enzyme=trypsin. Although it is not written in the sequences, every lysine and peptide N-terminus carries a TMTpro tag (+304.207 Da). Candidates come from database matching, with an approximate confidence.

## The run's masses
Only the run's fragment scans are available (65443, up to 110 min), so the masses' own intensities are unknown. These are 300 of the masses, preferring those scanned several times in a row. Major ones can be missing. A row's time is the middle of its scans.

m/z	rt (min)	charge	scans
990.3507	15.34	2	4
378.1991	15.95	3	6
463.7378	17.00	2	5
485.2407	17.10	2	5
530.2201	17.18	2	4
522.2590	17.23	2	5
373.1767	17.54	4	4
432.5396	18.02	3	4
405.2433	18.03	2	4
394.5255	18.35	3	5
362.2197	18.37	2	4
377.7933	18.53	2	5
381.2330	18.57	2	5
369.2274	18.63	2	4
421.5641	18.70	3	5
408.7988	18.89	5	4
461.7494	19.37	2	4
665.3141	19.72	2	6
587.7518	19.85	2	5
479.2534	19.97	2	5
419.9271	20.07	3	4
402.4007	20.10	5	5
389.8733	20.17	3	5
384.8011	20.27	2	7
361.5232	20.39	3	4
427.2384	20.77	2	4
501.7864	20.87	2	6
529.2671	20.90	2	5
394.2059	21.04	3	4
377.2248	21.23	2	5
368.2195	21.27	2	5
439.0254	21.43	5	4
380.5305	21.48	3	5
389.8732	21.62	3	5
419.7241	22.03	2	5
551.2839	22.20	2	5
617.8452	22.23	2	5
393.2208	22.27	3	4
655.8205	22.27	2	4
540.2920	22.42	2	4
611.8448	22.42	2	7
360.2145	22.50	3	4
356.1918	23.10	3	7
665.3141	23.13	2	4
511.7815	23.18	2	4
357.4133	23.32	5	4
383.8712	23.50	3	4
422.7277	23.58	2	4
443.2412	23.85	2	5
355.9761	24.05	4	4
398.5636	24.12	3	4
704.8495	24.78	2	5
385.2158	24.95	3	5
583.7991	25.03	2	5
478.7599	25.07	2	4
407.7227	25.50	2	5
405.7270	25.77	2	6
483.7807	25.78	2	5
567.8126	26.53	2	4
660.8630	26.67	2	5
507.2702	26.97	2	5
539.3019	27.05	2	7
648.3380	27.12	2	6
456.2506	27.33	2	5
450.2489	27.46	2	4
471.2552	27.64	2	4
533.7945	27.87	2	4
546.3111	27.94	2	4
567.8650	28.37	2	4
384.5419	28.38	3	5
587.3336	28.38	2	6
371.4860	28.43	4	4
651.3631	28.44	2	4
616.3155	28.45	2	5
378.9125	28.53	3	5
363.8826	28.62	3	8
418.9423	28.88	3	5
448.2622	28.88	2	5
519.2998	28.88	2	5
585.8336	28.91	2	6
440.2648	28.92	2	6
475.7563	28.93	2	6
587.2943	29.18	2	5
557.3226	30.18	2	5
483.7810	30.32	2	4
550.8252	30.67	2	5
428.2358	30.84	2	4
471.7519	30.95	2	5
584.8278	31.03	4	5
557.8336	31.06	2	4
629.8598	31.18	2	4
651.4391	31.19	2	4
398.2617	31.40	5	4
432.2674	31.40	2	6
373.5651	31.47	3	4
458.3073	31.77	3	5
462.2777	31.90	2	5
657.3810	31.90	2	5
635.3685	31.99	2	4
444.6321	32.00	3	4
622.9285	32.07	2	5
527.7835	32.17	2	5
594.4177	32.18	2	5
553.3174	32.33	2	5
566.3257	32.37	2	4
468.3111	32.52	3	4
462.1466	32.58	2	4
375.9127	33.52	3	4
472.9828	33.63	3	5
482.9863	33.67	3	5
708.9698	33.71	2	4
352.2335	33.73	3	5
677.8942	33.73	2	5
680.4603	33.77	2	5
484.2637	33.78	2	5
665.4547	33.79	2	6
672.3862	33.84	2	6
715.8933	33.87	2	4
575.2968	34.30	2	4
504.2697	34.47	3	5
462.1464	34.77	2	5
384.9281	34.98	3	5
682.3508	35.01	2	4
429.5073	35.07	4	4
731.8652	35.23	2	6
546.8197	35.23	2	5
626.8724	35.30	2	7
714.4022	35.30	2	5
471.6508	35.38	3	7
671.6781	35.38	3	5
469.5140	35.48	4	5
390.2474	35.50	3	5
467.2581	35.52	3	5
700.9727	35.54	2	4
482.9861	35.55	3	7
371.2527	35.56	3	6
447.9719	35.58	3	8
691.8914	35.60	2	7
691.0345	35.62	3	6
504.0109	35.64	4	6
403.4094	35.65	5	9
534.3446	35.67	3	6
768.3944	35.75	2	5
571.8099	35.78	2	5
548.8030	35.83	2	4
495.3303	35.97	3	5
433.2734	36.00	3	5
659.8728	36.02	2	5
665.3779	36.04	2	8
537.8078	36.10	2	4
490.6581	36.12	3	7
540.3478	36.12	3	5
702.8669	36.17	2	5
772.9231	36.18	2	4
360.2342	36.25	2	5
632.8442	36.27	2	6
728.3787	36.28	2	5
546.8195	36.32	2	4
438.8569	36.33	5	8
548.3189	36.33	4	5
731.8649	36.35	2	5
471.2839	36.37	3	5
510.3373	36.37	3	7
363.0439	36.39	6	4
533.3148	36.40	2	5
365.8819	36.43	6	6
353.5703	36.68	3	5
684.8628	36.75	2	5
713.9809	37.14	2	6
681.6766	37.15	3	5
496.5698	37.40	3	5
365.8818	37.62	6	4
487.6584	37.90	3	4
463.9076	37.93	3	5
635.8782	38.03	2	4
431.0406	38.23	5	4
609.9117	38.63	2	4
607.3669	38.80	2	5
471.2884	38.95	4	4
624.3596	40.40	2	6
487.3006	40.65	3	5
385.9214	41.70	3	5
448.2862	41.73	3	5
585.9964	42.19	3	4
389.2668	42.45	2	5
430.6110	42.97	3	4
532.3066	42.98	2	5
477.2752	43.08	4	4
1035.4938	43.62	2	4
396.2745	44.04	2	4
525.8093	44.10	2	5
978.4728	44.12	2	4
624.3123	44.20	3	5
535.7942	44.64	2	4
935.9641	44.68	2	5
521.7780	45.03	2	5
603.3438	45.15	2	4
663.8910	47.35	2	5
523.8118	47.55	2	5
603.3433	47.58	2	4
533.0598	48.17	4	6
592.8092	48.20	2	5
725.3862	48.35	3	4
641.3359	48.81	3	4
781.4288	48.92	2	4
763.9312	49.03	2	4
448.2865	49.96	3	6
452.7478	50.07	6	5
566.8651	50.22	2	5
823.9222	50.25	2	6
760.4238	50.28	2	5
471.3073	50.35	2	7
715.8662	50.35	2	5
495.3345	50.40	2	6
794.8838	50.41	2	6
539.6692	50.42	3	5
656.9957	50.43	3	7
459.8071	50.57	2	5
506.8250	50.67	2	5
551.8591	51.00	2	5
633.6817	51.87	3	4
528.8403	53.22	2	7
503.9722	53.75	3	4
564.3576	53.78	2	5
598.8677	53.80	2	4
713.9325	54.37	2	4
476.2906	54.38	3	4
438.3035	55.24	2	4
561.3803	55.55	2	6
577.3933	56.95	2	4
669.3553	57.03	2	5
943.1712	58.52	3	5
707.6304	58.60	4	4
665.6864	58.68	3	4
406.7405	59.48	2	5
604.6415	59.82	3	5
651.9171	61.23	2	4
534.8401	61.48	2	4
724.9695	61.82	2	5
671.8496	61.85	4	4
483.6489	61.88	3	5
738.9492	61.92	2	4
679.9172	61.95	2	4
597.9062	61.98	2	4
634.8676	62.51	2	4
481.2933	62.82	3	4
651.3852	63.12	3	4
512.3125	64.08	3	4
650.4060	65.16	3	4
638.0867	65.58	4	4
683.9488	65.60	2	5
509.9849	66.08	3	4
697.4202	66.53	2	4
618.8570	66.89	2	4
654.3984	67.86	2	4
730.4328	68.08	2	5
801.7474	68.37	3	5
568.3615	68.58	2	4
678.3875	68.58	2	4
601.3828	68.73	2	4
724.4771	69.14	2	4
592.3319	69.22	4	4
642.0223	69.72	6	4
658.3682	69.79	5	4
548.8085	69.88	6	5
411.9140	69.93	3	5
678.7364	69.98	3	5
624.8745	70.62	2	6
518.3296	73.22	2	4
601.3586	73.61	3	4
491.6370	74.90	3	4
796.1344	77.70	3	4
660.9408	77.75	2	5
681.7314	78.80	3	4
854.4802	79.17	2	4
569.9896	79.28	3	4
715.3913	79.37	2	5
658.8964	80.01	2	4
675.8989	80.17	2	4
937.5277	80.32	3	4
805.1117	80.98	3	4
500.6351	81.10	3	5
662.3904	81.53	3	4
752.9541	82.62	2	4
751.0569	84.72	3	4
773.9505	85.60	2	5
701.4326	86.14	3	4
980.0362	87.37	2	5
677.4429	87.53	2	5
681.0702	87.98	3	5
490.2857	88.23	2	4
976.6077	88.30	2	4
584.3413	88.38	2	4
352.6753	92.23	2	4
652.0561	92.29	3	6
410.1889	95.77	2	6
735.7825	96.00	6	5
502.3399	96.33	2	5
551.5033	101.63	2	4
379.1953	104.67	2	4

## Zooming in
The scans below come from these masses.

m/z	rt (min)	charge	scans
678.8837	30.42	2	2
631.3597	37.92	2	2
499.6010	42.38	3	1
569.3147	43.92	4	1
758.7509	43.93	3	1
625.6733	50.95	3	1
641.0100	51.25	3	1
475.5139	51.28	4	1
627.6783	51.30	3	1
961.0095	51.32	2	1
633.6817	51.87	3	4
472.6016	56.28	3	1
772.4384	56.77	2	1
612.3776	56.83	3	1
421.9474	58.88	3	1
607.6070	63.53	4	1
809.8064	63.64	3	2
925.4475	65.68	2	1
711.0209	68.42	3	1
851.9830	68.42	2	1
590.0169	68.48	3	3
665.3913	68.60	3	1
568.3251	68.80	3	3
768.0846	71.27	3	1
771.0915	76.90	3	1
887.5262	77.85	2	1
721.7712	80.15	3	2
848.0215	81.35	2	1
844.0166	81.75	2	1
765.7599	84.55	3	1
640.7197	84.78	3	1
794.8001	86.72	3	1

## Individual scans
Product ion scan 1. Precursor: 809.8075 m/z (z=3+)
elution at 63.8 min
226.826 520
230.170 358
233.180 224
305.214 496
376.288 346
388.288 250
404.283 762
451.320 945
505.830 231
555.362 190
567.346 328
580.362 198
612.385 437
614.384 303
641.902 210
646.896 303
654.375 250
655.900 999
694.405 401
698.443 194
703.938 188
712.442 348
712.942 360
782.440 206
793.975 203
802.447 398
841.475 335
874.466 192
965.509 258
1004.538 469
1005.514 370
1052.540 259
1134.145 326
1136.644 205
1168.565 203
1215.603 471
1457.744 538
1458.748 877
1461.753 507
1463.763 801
Ranked matches:
1) KVSSVNSIYFNEK	0.99
What each peak is: b7++ = 655.900; y1 = 451.320; cleaved tag = 305.214; y5 = 1004.538; b6++ = 612.385; y3 = 694.405; b8++ isotope = 712.942; b8++ = 712.442; y4 = 841.475; b7-H2O++ = 646.896; b4++ = 505.830; b9++ = 793.975; y2 = 580.362; b5++ = 555.362
Probably co-isolated: VYSYGMYK, charge 2, m/z 809.94; its peaks: b2 = 567.346; y2 = 614.384; b3 = 654.375; y4 = 802.447; b5 = 874.466; y5 = 965.509; y6 = 1052.540; b7 = 1168.565; y7 = 1215.603

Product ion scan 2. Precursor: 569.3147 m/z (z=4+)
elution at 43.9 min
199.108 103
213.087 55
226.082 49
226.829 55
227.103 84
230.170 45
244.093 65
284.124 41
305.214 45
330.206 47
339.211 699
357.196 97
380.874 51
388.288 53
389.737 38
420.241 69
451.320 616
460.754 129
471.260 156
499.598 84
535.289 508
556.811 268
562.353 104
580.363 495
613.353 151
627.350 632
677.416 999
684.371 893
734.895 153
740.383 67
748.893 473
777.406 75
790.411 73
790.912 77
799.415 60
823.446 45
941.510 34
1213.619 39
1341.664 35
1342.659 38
Ranked matches:
1) DRHVEQALNETPEK	0.99
What each peak is: y3 = 677.416; b9++ = 684.371; y3++ = 339.211; b8++ = 627.350; y1 = 451.320; b6++ = 535.289; y2 = 580.363; b10++ = 748.893; b5++ = 471.260; y2-H2O = 562.353; internal TP = 199.108; b6+++ = 357.196; b10+++ = 499.598; internal PE = 227.103; b11-H2O++ isotope = 790.912; b11-H2O++ = 790.411; b1 = 420.241; b10-NH3++ = 740.383; internal NE = 244.093; b11++ = 799.415; b7+++ = 380.874; internal NE-H2O = 226.082; y3-H2O++ = 330.206; cleaved tag = 305.214; y4++ = 389.737; b5 = 941.510

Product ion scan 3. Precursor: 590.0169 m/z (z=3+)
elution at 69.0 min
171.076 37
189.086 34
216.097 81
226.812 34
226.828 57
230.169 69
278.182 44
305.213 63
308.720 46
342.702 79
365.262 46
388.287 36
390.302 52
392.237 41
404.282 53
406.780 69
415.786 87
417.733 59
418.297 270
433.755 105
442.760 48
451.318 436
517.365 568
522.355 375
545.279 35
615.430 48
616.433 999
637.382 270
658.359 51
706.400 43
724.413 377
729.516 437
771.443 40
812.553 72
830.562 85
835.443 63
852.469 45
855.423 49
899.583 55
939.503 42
Ranked matches:
1) IHEVTLILANGQR	0.90
What each peak is: b1 = 418.297; b5-H2O++ = 433.755; b3++ = 342.702; cleaved tag = 305.213; a1 = 390.302; y6 = 658.359; b5++ = 442.760; b2++ = 278.182; b4++ = 392.237; y7 = 771.443; y5 = 545.279

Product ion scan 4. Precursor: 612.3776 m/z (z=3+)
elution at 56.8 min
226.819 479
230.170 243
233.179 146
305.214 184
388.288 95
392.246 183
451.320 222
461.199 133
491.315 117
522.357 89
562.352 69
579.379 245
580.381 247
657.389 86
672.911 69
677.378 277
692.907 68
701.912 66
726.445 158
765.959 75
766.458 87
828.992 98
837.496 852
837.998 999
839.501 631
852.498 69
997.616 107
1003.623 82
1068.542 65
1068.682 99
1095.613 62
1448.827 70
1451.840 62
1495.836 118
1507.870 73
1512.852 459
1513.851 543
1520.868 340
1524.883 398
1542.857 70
Ranked matches:
1) SVADKFGAK	0.99
What each peak is: b4 = 677.378; y3 = 579.379; y1 = 451.320; cleaved tag = 305.214; b1 = 392.246; y4 = 726.445; b2 = 491.315; y2 = 522.357; b7++ = 657.389; b3 = 562.352; y7++ = 672.911; b8++ = 692.907

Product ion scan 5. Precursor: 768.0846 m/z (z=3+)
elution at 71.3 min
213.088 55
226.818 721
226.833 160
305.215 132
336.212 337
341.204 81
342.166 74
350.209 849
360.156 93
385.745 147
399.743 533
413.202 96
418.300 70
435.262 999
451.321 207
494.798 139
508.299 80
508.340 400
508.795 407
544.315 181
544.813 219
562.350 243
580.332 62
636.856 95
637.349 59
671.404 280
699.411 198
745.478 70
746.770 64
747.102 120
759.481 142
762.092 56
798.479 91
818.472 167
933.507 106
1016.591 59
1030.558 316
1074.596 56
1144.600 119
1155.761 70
Ranked matches:
1) LGSHVAFAANPN(deam)FYGK	0.99
What each peak is: b6++ = 435.262; b4++ = 350.209; b5++ = 399.743; b7++ = 508.795; y2 = 508.340; y6 = 1030.558; y3 = 671.404; b3 = 562.350; b8++ isotope = 544.813; y1 = 451.321; b4 = 699.411; b8++ = 544.315; y4 = 818.472; cleaved tag = 305.215; y7 = 1144.600; y5 = 933.507; b10++ = 636.856; internal PN(deam)F = 360.156; b5 = 798.479; b4-H2O++ = 341.204; b1 = 418.300; b7 = 1016.591; prec-H2O+++ = 762.092; internal PN(deam) = 213.088

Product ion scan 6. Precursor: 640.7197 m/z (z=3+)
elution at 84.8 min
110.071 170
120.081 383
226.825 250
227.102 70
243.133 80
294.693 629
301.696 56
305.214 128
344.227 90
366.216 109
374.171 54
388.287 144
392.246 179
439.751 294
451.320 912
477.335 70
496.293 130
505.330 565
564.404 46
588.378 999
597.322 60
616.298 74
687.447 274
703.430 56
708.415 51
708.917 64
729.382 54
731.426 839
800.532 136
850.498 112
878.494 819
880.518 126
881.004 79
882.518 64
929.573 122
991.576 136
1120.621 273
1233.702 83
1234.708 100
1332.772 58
Ranked matches:
1) SLPEFIELVHK	0.99
What each peak is: y2 = 588.378; y1 = 451.320; b4 = 731.426; b5 = 878.494; y2++ = 294.693; b2 = 505.330; immonium F = 120.081; y3 = 687.447; b7 = 1120.621; b1 = 392.246; immonium H = 110.071; b6 = 991.576; y4 = 800.532; cleaved tag = 305.214; y5 = 929.573; a5 = 850.498; b8 isotope = 1234.708; y3++ = 344.227; b8 = 1233.702; internal IE = 243.133; internal PEFIE = 616.298; a2 = 477.335; internal PE = 227.102; y9++ isotope = 708.917; b9 = 1332.772; a4 = 703.430; internal PEF = 374.171; internal PEFIEL = 729.382; y9++ = 708.415

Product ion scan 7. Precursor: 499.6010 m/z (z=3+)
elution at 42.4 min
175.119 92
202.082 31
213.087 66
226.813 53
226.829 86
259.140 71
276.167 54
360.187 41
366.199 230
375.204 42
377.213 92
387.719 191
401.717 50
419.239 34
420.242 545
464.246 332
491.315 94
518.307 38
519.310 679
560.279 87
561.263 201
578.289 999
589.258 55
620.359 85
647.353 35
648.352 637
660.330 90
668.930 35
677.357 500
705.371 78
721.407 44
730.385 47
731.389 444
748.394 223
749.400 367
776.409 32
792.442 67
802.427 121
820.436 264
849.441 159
Ranked matches:
1) DVETAVNSTTR	0.99
What each peak is: y5 = 578.289; b2 = 519.310; b3 = 648.352; b1 = 420.242; y6 = 677.357; b4-H2O = 731.389; b4 = 749.400; y4 = 464.246; b5 = 820.436; y7 = 748.394; y5-NH3 = 561.263; y8 = 849.441; b5-H2O = 802.427; a2 = 491.315; y3 = 377.213; y1 = 175.119; y6-NH3 = 660.330; y5-H2O = 560.279; a3 = 620.359; y2-NH3 = 259.140; a5 = 792.442; y2 = 276.167; y7-H2O = 730.385; a4 = 721.407; y3-NH3 = 360.187; internal NS = 202.082

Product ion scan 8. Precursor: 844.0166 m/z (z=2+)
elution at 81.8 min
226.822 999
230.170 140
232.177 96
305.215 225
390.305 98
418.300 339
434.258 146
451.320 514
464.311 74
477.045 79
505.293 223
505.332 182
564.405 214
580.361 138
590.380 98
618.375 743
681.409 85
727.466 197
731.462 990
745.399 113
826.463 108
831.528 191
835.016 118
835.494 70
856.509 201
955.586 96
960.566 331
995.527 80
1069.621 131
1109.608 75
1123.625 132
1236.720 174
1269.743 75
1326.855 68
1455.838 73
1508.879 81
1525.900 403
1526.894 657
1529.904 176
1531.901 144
Ranked matches:
1) LSLNVEYLK	0.99
What each peak is: y1 = 451.320; b1 = 418.300; b6 = 960.566; cleaved tag = 305.215; y2 = 564.405; y4 = 856.509; y3 = 727.466; b5 = 831.528; b2 = 505.332; b8 = 1236.720; b7 = 1123.625; y6 = 1069.621; prec-H2O++ = 835.016; a1 = 390.305; y5 = 955.586; y8 = 1269.743

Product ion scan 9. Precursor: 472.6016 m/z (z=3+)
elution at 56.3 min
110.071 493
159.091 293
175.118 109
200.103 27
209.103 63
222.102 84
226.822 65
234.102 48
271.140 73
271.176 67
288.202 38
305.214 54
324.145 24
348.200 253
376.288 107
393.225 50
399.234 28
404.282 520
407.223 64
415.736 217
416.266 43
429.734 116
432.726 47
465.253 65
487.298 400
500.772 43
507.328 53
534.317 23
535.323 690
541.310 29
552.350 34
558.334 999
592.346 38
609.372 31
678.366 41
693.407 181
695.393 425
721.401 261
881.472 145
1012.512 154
Ranked matches:
1) VMWHAAQIR	0.99
What each peak is: y5 = 558.334; b2 = 535.323; b1 = 404.282; immonium H = 110.071; y6 = 695.393; y4 = 487.298; immonium W = 159.091; b3 = 721.401; y6++ = 348.200; a3 = 693.407; y8 = 1012.512; y7 = 881.472; b4++ = 429.734; y1 = 175.118; a1 = 376.288; internal AAQ = 271.140; y2-NH3 = 271.176; b5++ = 465.253; internal HA = 209.103; cleaved tag = 305.214; a2 = 507.328; y7-NH3++ = 432.726; b6++ = 500.772; y6-NH3 = 678.366; y2 = 288.202; y5-NH3 = 541.310; y3-NH3 = 399.234; internal AQ = 200.103; internal WH = 324.145

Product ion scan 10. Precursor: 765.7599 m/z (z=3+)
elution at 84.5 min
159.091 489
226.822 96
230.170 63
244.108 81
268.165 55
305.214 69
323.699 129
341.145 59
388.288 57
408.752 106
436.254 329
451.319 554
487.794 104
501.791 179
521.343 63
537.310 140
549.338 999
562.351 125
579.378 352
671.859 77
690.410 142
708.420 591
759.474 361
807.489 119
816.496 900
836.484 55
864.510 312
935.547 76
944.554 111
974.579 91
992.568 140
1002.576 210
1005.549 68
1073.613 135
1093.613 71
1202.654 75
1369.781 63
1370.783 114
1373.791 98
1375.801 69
Ranked matches:
1) MIPLGWAETGAGVEQK	0.99
What each peak is: b2 = 549.338; b5 = 816.496; y3 = 708.420; y1 = 451.319; immonium W = 159.091; b4 = 759.474; y2 = 579.378; b1 = 436.254; y5 = 864.510; b6 = 1002.576; y3-H2O = 690.410; y7 = 992.568; b7 = 1073.613; y2-NH3 = 562.351; y4 = 807.489; a6 = 974.579; internal GW = 244.108; y6 = 935.547; b8 = 1202.654; y8 = 1093.613; cleaved tag = 305.214; a2 = 521.343; internal PLG = 268.165

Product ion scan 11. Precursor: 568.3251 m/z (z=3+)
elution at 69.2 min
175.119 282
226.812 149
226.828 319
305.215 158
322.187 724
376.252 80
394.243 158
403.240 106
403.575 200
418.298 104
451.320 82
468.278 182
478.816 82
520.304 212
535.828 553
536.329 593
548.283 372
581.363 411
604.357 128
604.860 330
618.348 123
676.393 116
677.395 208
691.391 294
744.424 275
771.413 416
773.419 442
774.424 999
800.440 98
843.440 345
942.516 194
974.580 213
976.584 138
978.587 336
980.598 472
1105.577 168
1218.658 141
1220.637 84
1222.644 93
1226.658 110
Ranked matches:
1) YLYVGVRPEFR	0.99
What each peak is: y2 = 322.187; b2 = 581.363; y4 = 548.283; y7-NH3 = 843.440; b9++ = 691.391; y1 = 175.119; b3 = 744.424; y8-NH3 = 942.516; b1 = 468.278; y9-NH3 = 1105.577; cleaved tag = 305.215; y10-NH3 = 1218.658; y10++ = 618.348

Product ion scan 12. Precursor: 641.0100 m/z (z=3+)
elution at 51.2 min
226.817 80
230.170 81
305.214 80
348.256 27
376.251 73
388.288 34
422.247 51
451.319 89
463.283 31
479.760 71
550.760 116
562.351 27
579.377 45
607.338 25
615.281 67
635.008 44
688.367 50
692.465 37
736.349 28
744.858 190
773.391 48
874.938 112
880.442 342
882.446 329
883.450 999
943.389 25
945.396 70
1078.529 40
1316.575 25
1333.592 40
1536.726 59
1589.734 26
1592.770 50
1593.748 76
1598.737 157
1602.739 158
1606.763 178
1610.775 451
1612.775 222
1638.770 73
Ranked matches: unassigned

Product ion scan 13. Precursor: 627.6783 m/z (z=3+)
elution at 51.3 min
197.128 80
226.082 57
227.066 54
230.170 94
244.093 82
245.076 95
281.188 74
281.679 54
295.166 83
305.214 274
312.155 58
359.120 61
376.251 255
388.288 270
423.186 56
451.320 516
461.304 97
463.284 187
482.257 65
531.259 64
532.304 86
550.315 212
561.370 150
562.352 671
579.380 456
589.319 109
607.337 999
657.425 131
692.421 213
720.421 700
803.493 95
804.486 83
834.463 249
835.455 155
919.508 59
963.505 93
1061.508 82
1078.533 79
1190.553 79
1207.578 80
Ranked matches: no confident match

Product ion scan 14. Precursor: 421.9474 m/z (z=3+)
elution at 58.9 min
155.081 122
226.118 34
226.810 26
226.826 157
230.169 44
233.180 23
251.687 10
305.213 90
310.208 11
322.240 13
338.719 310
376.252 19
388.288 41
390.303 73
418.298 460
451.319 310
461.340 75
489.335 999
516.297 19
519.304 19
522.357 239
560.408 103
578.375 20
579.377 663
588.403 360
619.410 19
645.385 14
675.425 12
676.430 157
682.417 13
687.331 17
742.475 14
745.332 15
Ranked matches:
1) LAVPGAK	0.99
What each peak is: b2 = 489.335; y3 = 579.377; b1 = 418.298; b3 = 588.403; y4++ = 338.719; y1 = 451.319; y2 = 522.357; y4 = 676.430; internal PG = 155.081; a3 = 560.408; cleaved tag = 305.213; a2 = 461.340; a1 = 390.303; internal PGA = 226.118; b5 = 742.475

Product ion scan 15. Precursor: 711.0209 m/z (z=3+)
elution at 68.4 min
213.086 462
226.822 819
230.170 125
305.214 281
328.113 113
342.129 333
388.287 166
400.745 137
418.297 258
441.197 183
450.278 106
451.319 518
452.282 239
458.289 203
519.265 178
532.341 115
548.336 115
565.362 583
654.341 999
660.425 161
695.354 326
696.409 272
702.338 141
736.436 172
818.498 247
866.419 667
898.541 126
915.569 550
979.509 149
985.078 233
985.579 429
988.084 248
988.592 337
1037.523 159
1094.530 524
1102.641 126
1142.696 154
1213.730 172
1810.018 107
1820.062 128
Ranked matches:
1) FSDPDLDPDEMNK	0.99
What each peak is: b3 = 654.341; b5 = 866.419; y2 = 565.362; b7 = 1094.530; y1 = 451.319; internal PDE = 342.129; cleaved tag = 305.214; b1 = 452.282; internal DPDL = 441.197; y6++ = 519.265; y6 = 1037.523; b6 = 979.509; y2-NH3 = 548.336; internal DPD = 328.113
Probably co-isolated: ILEGTVANLPPKGGR, charge 3, m/z 710.77; its peaks: b3 = 660.425; b5 = 818.498; y6 = 915.569; b7 = 988.592; b8 = 1102.641; y8 = 1142.696; y9 = 1213.730

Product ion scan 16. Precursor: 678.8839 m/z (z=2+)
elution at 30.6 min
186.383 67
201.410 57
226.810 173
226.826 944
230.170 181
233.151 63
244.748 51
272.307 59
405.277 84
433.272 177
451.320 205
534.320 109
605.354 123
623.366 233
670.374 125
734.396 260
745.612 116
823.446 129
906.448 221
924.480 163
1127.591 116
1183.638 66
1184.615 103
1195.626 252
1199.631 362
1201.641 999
Ranked matches:
1) QTAEGDK	0.98
What each peak is: b4 = 734.396; y3 = 623.366; b6 = 906.448; y1 = 451.320; b1 = 433.272; y5 = 823.446; prec-NH3++ = 670.374; b3 = 605.354; b2 = 534.320; a1 = 405.277

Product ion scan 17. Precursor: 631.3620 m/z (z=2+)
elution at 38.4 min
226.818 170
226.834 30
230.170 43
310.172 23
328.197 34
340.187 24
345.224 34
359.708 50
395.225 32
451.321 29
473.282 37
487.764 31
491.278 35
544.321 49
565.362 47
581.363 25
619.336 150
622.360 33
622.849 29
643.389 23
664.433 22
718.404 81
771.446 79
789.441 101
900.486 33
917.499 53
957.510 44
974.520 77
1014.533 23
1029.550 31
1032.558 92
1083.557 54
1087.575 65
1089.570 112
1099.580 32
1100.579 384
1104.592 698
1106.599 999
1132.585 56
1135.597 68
Ranked matches:
1) GEQVAQGIR	0.99
What each peak is: b3 = 619.336; b5 = 789.441; b4 = 718.404; y7 = 771.446; b7 = 974.520; b6 = 917.499; y5 = 544.321; y4 = 473.282; b2 = 491.278; y3 = 345.224; y3-NH3 = 328.197; y8 = 900.486; prec-H2O++ = 622.360; prec-NH3++ = 622.849; y6 = 643.389

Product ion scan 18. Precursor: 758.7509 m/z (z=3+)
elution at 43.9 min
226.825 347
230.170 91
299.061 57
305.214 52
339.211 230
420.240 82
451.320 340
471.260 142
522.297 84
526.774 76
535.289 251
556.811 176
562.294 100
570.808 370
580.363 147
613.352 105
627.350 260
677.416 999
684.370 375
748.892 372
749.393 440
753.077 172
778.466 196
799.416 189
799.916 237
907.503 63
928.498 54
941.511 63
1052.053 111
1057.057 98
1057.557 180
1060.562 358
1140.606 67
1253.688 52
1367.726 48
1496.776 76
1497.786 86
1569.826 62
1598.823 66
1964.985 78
Same neutral mass as scan 2, at another charge and at about the same time. The peaks in common include that scan's b8++, b9++, b10++, b11++, y1, y2, y3 and y3++.
Ranked matches:
1) DRHVEQALNETPEK	0.99
What each peak is: y3 = 677.416; b10++ isotope = 749.393; b9++ = 684.370; b10++ = 748.892; b7++ = 570.808; y1 = 451.320; b8++ = 627.350; b6++ = 535.289; b11++ isotope = 799.916; y3++ = 339.211; y4 = 778.466; b11++ = 799.416; prec-NH3+++ = 753.077; y2 = 580.363; b5++ = 471.260; b7-NH3++ = 562.294; b10 isotope = 1497.786; b1 = 420.240; b10 = 1496.776; b6-NH3++ = 526.774; b7 = 1140.606; b5 = 941.511; y5 = 907.503; cleaved tag = 305.214; b8 = 1253.688; b9 = 1367.726

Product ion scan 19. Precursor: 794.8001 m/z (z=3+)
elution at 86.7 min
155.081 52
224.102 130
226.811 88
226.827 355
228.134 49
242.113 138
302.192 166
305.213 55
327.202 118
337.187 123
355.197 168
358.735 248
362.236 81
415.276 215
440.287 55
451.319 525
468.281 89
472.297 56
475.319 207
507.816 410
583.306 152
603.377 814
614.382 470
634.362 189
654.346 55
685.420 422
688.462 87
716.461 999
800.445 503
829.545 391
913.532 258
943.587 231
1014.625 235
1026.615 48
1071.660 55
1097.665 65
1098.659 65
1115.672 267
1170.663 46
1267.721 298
Ranked matches:
1) GIQIINATPGSLLDAYK	0.99
What each peak is: b4 = 716.461; b3 = 603.377; y1 = 451.319; y4 = 800.445; y2 = 614.382; y3 = 685.420; b5 = 829.545; y9 = 1267.721; b8 = 1115.672; y5 = 913.532; b7 = 1014.625; b6 = 943.587; b2 = 475.319; y9++ = 634.362; internal PGSL = 355.197; internal PGSLLD = 583.306; internal PGS = 242.113; internal PGS-H2O = 224.102; internal PGSLL = 468.281; a4 = 688.462; b1 = 362.236; b8-H2O isotope = 1098.659; b8-H2O = 1097.665; cleaved tag = 305.213; internal PG = 155.081; internal IN = 228.134; y6 = 1026.615; y8 = 1170.663

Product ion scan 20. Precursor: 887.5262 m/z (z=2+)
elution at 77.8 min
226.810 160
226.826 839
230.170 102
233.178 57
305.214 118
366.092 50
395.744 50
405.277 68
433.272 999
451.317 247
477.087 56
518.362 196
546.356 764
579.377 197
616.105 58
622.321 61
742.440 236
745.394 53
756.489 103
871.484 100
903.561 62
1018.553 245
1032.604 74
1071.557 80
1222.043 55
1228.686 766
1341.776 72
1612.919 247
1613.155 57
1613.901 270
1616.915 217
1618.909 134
Ranked matches:
1) QIPIFEYQK	0.99
What each peak is: b1 = 433.272; y7 = 1228.686; b2 = 546.356; y1 = 451.317; y5 = 1018.553; y3 = 742.440; y2 = 579.377; a2 = 518.362; cleaved tag = 305.214; b4 = 756.489; y4 = 871.484; b6 = 1032.604; y8 = 1341.776; a1 = 405.277; b5 = 903.561

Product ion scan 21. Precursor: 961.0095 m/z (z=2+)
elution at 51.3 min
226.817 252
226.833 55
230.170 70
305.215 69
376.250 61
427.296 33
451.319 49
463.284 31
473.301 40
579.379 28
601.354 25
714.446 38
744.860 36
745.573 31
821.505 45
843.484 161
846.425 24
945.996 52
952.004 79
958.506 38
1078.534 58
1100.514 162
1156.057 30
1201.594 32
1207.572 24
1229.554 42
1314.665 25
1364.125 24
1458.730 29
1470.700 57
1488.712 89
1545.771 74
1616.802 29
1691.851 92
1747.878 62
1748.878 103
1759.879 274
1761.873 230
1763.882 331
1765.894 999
Ranked matches:
1) ASSGLNEDEIQK with a sodium ion in place of a proton (+21.982 Da); the site is not settled	0.90
What each peak is: b8 = 1100.514; prec-H2O++ = 952.004; y11 = 1545.771; cleaved tag = 305.215; b1 = 376.250; b11 = 1470.700; y1 = 451.319; y4 = 821.505; b9 = 1229.554; y5 = 958.506; y7 = 1201.594; b2 = 463.284; y10 = 1458.730; y2 = 579.379; y8 = 1314.665

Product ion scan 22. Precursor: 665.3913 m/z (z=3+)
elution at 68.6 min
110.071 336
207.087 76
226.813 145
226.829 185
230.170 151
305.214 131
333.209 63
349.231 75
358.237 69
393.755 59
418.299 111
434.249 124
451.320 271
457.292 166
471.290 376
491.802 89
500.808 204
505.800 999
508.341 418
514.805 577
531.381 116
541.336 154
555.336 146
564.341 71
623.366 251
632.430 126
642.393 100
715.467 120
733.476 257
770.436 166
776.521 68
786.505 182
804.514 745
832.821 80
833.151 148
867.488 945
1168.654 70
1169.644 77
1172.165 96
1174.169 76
Ranked matches:
1) LLTTAHSVPFDGK	0.99
What each peak is: b7-H2O++ = 505.800; y5 = 867.488; b5 = 804.514; b7++ = 514.805; y2 = 508.341; b6++ = 471.290; immonium H = 110.071; y1 = 451.320; b4 = 733.476; y3 = 623.366; b5-H2O = 786.505; y4 = 770.436; b8-H2O++ = 555.336; cleaved tag = 305.214; b3 = 632.430; y5++ = 434.249; b4-H2O = 715.467; b2 = 531.381; b1 = 418.299; b8++ = 564.341; a5 = 776.521

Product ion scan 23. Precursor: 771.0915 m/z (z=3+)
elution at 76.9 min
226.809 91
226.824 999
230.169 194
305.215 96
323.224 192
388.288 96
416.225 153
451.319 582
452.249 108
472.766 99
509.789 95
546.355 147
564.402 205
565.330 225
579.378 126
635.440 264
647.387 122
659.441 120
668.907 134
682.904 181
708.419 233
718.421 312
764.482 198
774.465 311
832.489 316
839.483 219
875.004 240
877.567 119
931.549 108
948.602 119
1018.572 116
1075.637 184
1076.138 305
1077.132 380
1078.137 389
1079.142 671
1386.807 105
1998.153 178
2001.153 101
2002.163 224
Relative to scan 10, the neutral mass is about 15.99 Da heavier. Shared peaks include scan 10's y1, y2 and y3. Shifted by that mass: scan 10's b1 to 452.249, b2 to 565.330, b5 to 832.489, b6 to 1018.572.
Ranked matches:
1) M(ox)IPLGWAETGAGVEQK	0.90
What each peak is: y1 = 451.319; b5 = 832.489; y3 = 708.419; b2 = 565.330; y2 = 579.378; b6 = 1018.572; b1 = 452.249; cleaved tag = 305.215

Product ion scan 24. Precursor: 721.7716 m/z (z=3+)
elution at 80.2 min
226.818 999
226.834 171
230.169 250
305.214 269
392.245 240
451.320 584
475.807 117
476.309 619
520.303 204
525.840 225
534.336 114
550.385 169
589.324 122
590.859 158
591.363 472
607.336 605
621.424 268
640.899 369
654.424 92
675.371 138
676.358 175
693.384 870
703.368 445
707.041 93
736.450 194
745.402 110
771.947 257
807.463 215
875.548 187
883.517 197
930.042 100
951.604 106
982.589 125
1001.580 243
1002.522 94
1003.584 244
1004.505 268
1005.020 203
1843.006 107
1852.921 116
Ranked matches:
1) KVDVMVFDAVK	0.99
What each peak is: b3++ = 476.309; y1 = 451.320; b5++ = 591.363; b6++ = 640.899; cleaved tag = 305.214; y3 = 621.424; b8++ = 771.947; b4++ = 525.840; b9++ = 807.463; y5 = 883.517; y4 = 736.450; y2 = 550.385; y6 = 982.589; b3 = 951.604

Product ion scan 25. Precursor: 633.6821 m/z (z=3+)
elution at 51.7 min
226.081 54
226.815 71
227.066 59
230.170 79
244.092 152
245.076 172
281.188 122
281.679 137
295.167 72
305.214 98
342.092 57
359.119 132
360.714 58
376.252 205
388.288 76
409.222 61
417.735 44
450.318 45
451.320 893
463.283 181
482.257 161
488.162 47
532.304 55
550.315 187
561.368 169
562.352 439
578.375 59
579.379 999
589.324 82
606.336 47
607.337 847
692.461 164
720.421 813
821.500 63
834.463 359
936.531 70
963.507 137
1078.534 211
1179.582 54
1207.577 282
Against scan 21, this peptide measures about 21.98 Da lighter. Recurring here: that scan's b1, b2, y1, y2 and y4. Shifted by that mass: scan 21's b8 to 1078.534, b9 to 1207.577, y5 to 936.531.
Ranked matches:
1) ASSGLNEDEIQK	0.99
What each peak is: y2 = 579.379; y1 = 451.320; b4 = 607.337; b5 = 720.421; y2-NH3 = 562.352; b6 = 834.463; b9 = 1207.577; b8 = 1078.534; b1 = 376.252; b3 = 550.315; b2 = 463.283; internal ED = 245.076; y2-H2O = 561.368; y3 = 692.461; internal NE = 244.092; y2-NH3++ = 281.679; b7 = 963.507; internal NED = 359.119; cleaved tag = 305.214; b4-H2O = 589.324; y5 = 936.531; y4 = 821.500; internal ED-H2O = 227.066; b3-H2O = 532.304; a9 = 1179.582; internal NE-H2O = 226.081; internal NEDE = 488.162

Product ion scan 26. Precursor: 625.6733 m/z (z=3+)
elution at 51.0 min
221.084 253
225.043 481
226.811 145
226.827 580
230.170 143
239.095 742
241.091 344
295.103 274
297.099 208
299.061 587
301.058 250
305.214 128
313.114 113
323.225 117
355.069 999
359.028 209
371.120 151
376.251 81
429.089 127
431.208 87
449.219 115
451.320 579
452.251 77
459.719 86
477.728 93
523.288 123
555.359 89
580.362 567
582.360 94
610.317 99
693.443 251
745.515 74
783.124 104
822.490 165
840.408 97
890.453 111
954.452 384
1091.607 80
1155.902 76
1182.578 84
Ranked matches:
1) M(ox)ASTEGGVEIEK	0.99
What each peak is: y1 = 451.320; y2 = 580.362; b7 = 954.452; y3 = 693.443; y4 = 822.490; cleaved tag = 305.214; b2 = 523.288; b7-CH4SO = 890.453; b3 = 610.317; b5 = 840.408; b1 = 452.251

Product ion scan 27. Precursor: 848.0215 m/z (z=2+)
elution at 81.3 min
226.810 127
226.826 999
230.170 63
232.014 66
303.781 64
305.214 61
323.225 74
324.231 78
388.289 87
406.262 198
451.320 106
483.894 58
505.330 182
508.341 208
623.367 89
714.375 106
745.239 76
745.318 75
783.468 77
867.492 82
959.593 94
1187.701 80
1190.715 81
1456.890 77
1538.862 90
Ranked matches:
1) TVPIIMIDGK	0.99
What each peak is: y2 = 508.341; b1 = 406.262; b2 = 505.330; y1 = 451.320; b6 = 959.593; y3 = 623.367; y5 = 867.492; y8 = 1190.715; b8 = 1187.701; internal PII = 324.231; cleaved tag = 305.214

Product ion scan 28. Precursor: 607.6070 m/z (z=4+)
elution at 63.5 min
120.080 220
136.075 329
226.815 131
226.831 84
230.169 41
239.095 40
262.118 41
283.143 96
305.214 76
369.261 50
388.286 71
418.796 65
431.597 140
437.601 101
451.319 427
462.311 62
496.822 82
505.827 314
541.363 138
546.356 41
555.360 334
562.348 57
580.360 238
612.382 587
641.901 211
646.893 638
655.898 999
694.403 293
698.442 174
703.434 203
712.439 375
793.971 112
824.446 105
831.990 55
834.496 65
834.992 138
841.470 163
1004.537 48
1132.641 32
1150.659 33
Same neutral mass as scan 1, at another charge and at about the same time. Shared peaks include that scan's b7++, b8++, b9++, y1, y2, y3, y4 and y5.
Ranked matches:
1) KVSSVNSIYFNEK	0.99
What each peak is: b7++ = 655.898; b7-H2O++ = 646.893; b6++ = 612.382; y1 = 451.319; b8++ = 712.439; b5++ = 555.360; immonium Y = 136.075; b4++ = 505.827; y3 = 694.403; y2 = 580.360; immonium F = 120.080; b8-H2O++ = 703.434; y4 = 841.470; b9++ = 793.971; y4-NH3 = 824.446; b4-H2O++ = 496.822; cleaved tag = 305.214; b2++ = 418.796; b3++ = 462.311; y2-H2O = 562.348; b1++ = 369.261; y5 = 1004.537; b5-H2O++ = 546.356; internal FN = 262.118

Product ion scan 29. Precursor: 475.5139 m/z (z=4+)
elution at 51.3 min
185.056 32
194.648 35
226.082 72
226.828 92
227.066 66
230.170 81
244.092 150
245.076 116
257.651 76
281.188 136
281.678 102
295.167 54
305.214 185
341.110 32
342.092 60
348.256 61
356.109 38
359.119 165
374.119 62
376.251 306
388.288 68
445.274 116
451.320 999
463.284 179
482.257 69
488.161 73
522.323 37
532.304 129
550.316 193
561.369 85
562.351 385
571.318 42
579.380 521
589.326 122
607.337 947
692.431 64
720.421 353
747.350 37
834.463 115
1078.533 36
The same neutral mass as scan 25, at another charge and at about the same time. Shared peaks include that scan's b2, b3, b4, b5, b6, b8, y1 and y2.
Ranked matches:
1) ASSGLNEDEIQK	0.99
What each peak is: y1 = 451.320; b4 = 607.337; y2 = 579.380; y2-NH3 = 562.351; b5 = 720.421; b1 = 376.251; b3 = 550.316; cleaved tag = 305.214; b2 = 463.284; internal NED = 359.119; internal NE = 244.092; b3-H2O = 532.304; b4-H2O = 589.326; b2-H2O = 445.274; internal ED = 245.076; b6 = 834.463; y2-NH3++ = 281.678; y2-H2O = 561.369; internal NEDE = 488.161; internal NE-H2O = 226.082; internal ED-H2O = 227.066; a5 = 692.431; internal EDE = 374.119; a1 = 348.256; internal EDE-H2O = 356.109; a3 = 522.323; b8 = 1078.533; internal NED-H2O = 341.110

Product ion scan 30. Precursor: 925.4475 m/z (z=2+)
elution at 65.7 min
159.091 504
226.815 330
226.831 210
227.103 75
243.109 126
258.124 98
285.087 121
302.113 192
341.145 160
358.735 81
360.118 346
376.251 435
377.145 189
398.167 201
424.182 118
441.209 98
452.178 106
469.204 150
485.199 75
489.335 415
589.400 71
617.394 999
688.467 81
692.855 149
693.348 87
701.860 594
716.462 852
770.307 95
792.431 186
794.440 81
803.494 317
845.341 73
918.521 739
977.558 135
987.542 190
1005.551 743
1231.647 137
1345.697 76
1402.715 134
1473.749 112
Ranked matches:
1) ALQVSDSPENGAWDG	0.99
What each peak is: b3 = 617.394; b4 = 716.462; b7 = 1005.551; b6 = 918.521; immonium W = 159.091; b1 = 376.251; b2 = 489.335; b5 = 803.494; internal PENG = 398.167; internal WD = 302.113; b7-H2O = 987.542; y3 = 377.145; internal PEN = 341.145; internal PENGA = 469.204; b9 = 1231.647; a7 = 977.558; b11 = 1402.715; internal NGA = 243.109; b12 = 1473.749; internal AW = 258.124; a4 = 688.467; b10 = 1345.697; internal PE = 227.103; y8 = 845.341; a3 = 589.400

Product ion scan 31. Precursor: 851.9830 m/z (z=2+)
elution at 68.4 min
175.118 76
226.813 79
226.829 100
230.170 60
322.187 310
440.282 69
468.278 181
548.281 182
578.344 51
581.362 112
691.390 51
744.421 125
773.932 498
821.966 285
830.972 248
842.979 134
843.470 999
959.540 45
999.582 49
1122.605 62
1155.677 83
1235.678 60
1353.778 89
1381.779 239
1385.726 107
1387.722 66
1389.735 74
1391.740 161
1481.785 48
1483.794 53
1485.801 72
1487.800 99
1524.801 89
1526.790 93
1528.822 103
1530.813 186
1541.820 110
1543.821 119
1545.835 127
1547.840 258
Same neutral mass as scan 11, at another charge. Shared peaks include that scan's b1, b2, b3, b9++, y1, y2 and y4.
Ranked matches:
1) YLYVGVRPEFR	0.99
What each peak is: prec-NH3++ = 843.470; y2 = 322.187; b9 = 1381.779; y4 = 548.281; b1 = 468.278; prec-H2O++ = 842.979; b3 = 744.421; b2 = 581.362; b10 = 1528.822; a9 = 1353.778; b7 = 1155.677; y1 = 175.118; a1 = 440.282; y9 = 1122.605; y10 = 1235.678; b9++ = 691.390; b7++ = 578.344; b6 = 999.582; y8 = 959.540

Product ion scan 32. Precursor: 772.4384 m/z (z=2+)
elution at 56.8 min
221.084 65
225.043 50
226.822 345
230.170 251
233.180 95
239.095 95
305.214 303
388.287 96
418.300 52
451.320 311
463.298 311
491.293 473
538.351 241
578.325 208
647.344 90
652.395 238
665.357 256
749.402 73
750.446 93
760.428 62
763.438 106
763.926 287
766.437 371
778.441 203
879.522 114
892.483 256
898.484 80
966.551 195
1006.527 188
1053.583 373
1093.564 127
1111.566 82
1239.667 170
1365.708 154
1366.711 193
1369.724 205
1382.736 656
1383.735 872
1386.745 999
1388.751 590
Ranked matches:
1) WSSLNNSK	0.99
What each peak is: b1 = 491.293; y7 = 1053.583; y4 = 766.437; a1 = 463.298; y1 = 451.320; cleaved tag = 305.214; prec-NH3++ = 763.926; b3 = 665.357; b5 = 892.483; y2 = 538.351; y3 = 652.395; b2 = 578.325; b4 = 778.441; y6 = 966.551; b6 = 1006.527; b7 = 1093.564; y5 = 879.522; prec-H2O++ = 763.438; a4 = 750.446; b3-H2O = 647.344; b4-H2O = 760.428

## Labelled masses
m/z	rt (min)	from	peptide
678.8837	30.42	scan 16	QTAEGDK
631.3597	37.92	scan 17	GEQVAQGIR
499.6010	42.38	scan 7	DVETAVNSTTR
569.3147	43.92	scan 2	DRHVEQALNETPEK
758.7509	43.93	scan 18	DRHVEQALNETPEK
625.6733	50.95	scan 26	M(ox)ASTEGGVEIEK
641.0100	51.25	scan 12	unknown
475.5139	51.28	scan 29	ASSGLNEDEIQK
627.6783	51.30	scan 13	unknown
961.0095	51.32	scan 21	ASSGLNEDEIQK with a sodium ion in place of a proton (+21.982 Da) (unlocalised)
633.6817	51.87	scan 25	ASSGLNEDEIQK
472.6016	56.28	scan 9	VMWHAAQIR
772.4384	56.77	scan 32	WSSLNNSK
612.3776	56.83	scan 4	SVADKFGAK
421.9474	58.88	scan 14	LAVPGAK
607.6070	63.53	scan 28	KVSSVNSIYFNEK
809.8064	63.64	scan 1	KVSSVNSIYFNEK
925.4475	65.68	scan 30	ALQVSDSPENGAWDG
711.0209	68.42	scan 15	FSDPDLDPDEMNK
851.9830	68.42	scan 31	YLYVGVRPEFR
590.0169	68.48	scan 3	IHEVTLILANGQR
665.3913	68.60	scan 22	LLTTAHSVPFDGK
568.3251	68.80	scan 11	YLYVGVRPEFR
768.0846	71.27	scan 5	LGSHVAFAANPN(deam)FYGK
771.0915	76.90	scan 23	M(ox)IPLGWAETGAGVEQK
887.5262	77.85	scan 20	QIPIFEYQK
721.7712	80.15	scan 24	KVDVMVFDAVK
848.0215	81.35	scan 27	TVPIIMIDGK
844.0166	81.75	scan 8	LSLNVEYLK
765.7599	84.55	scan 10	MIPLGWAETGAGVEQK
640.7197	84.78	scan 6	SLPEFIELVHK
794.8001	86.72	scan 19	GIQIINATPGSLLDAYK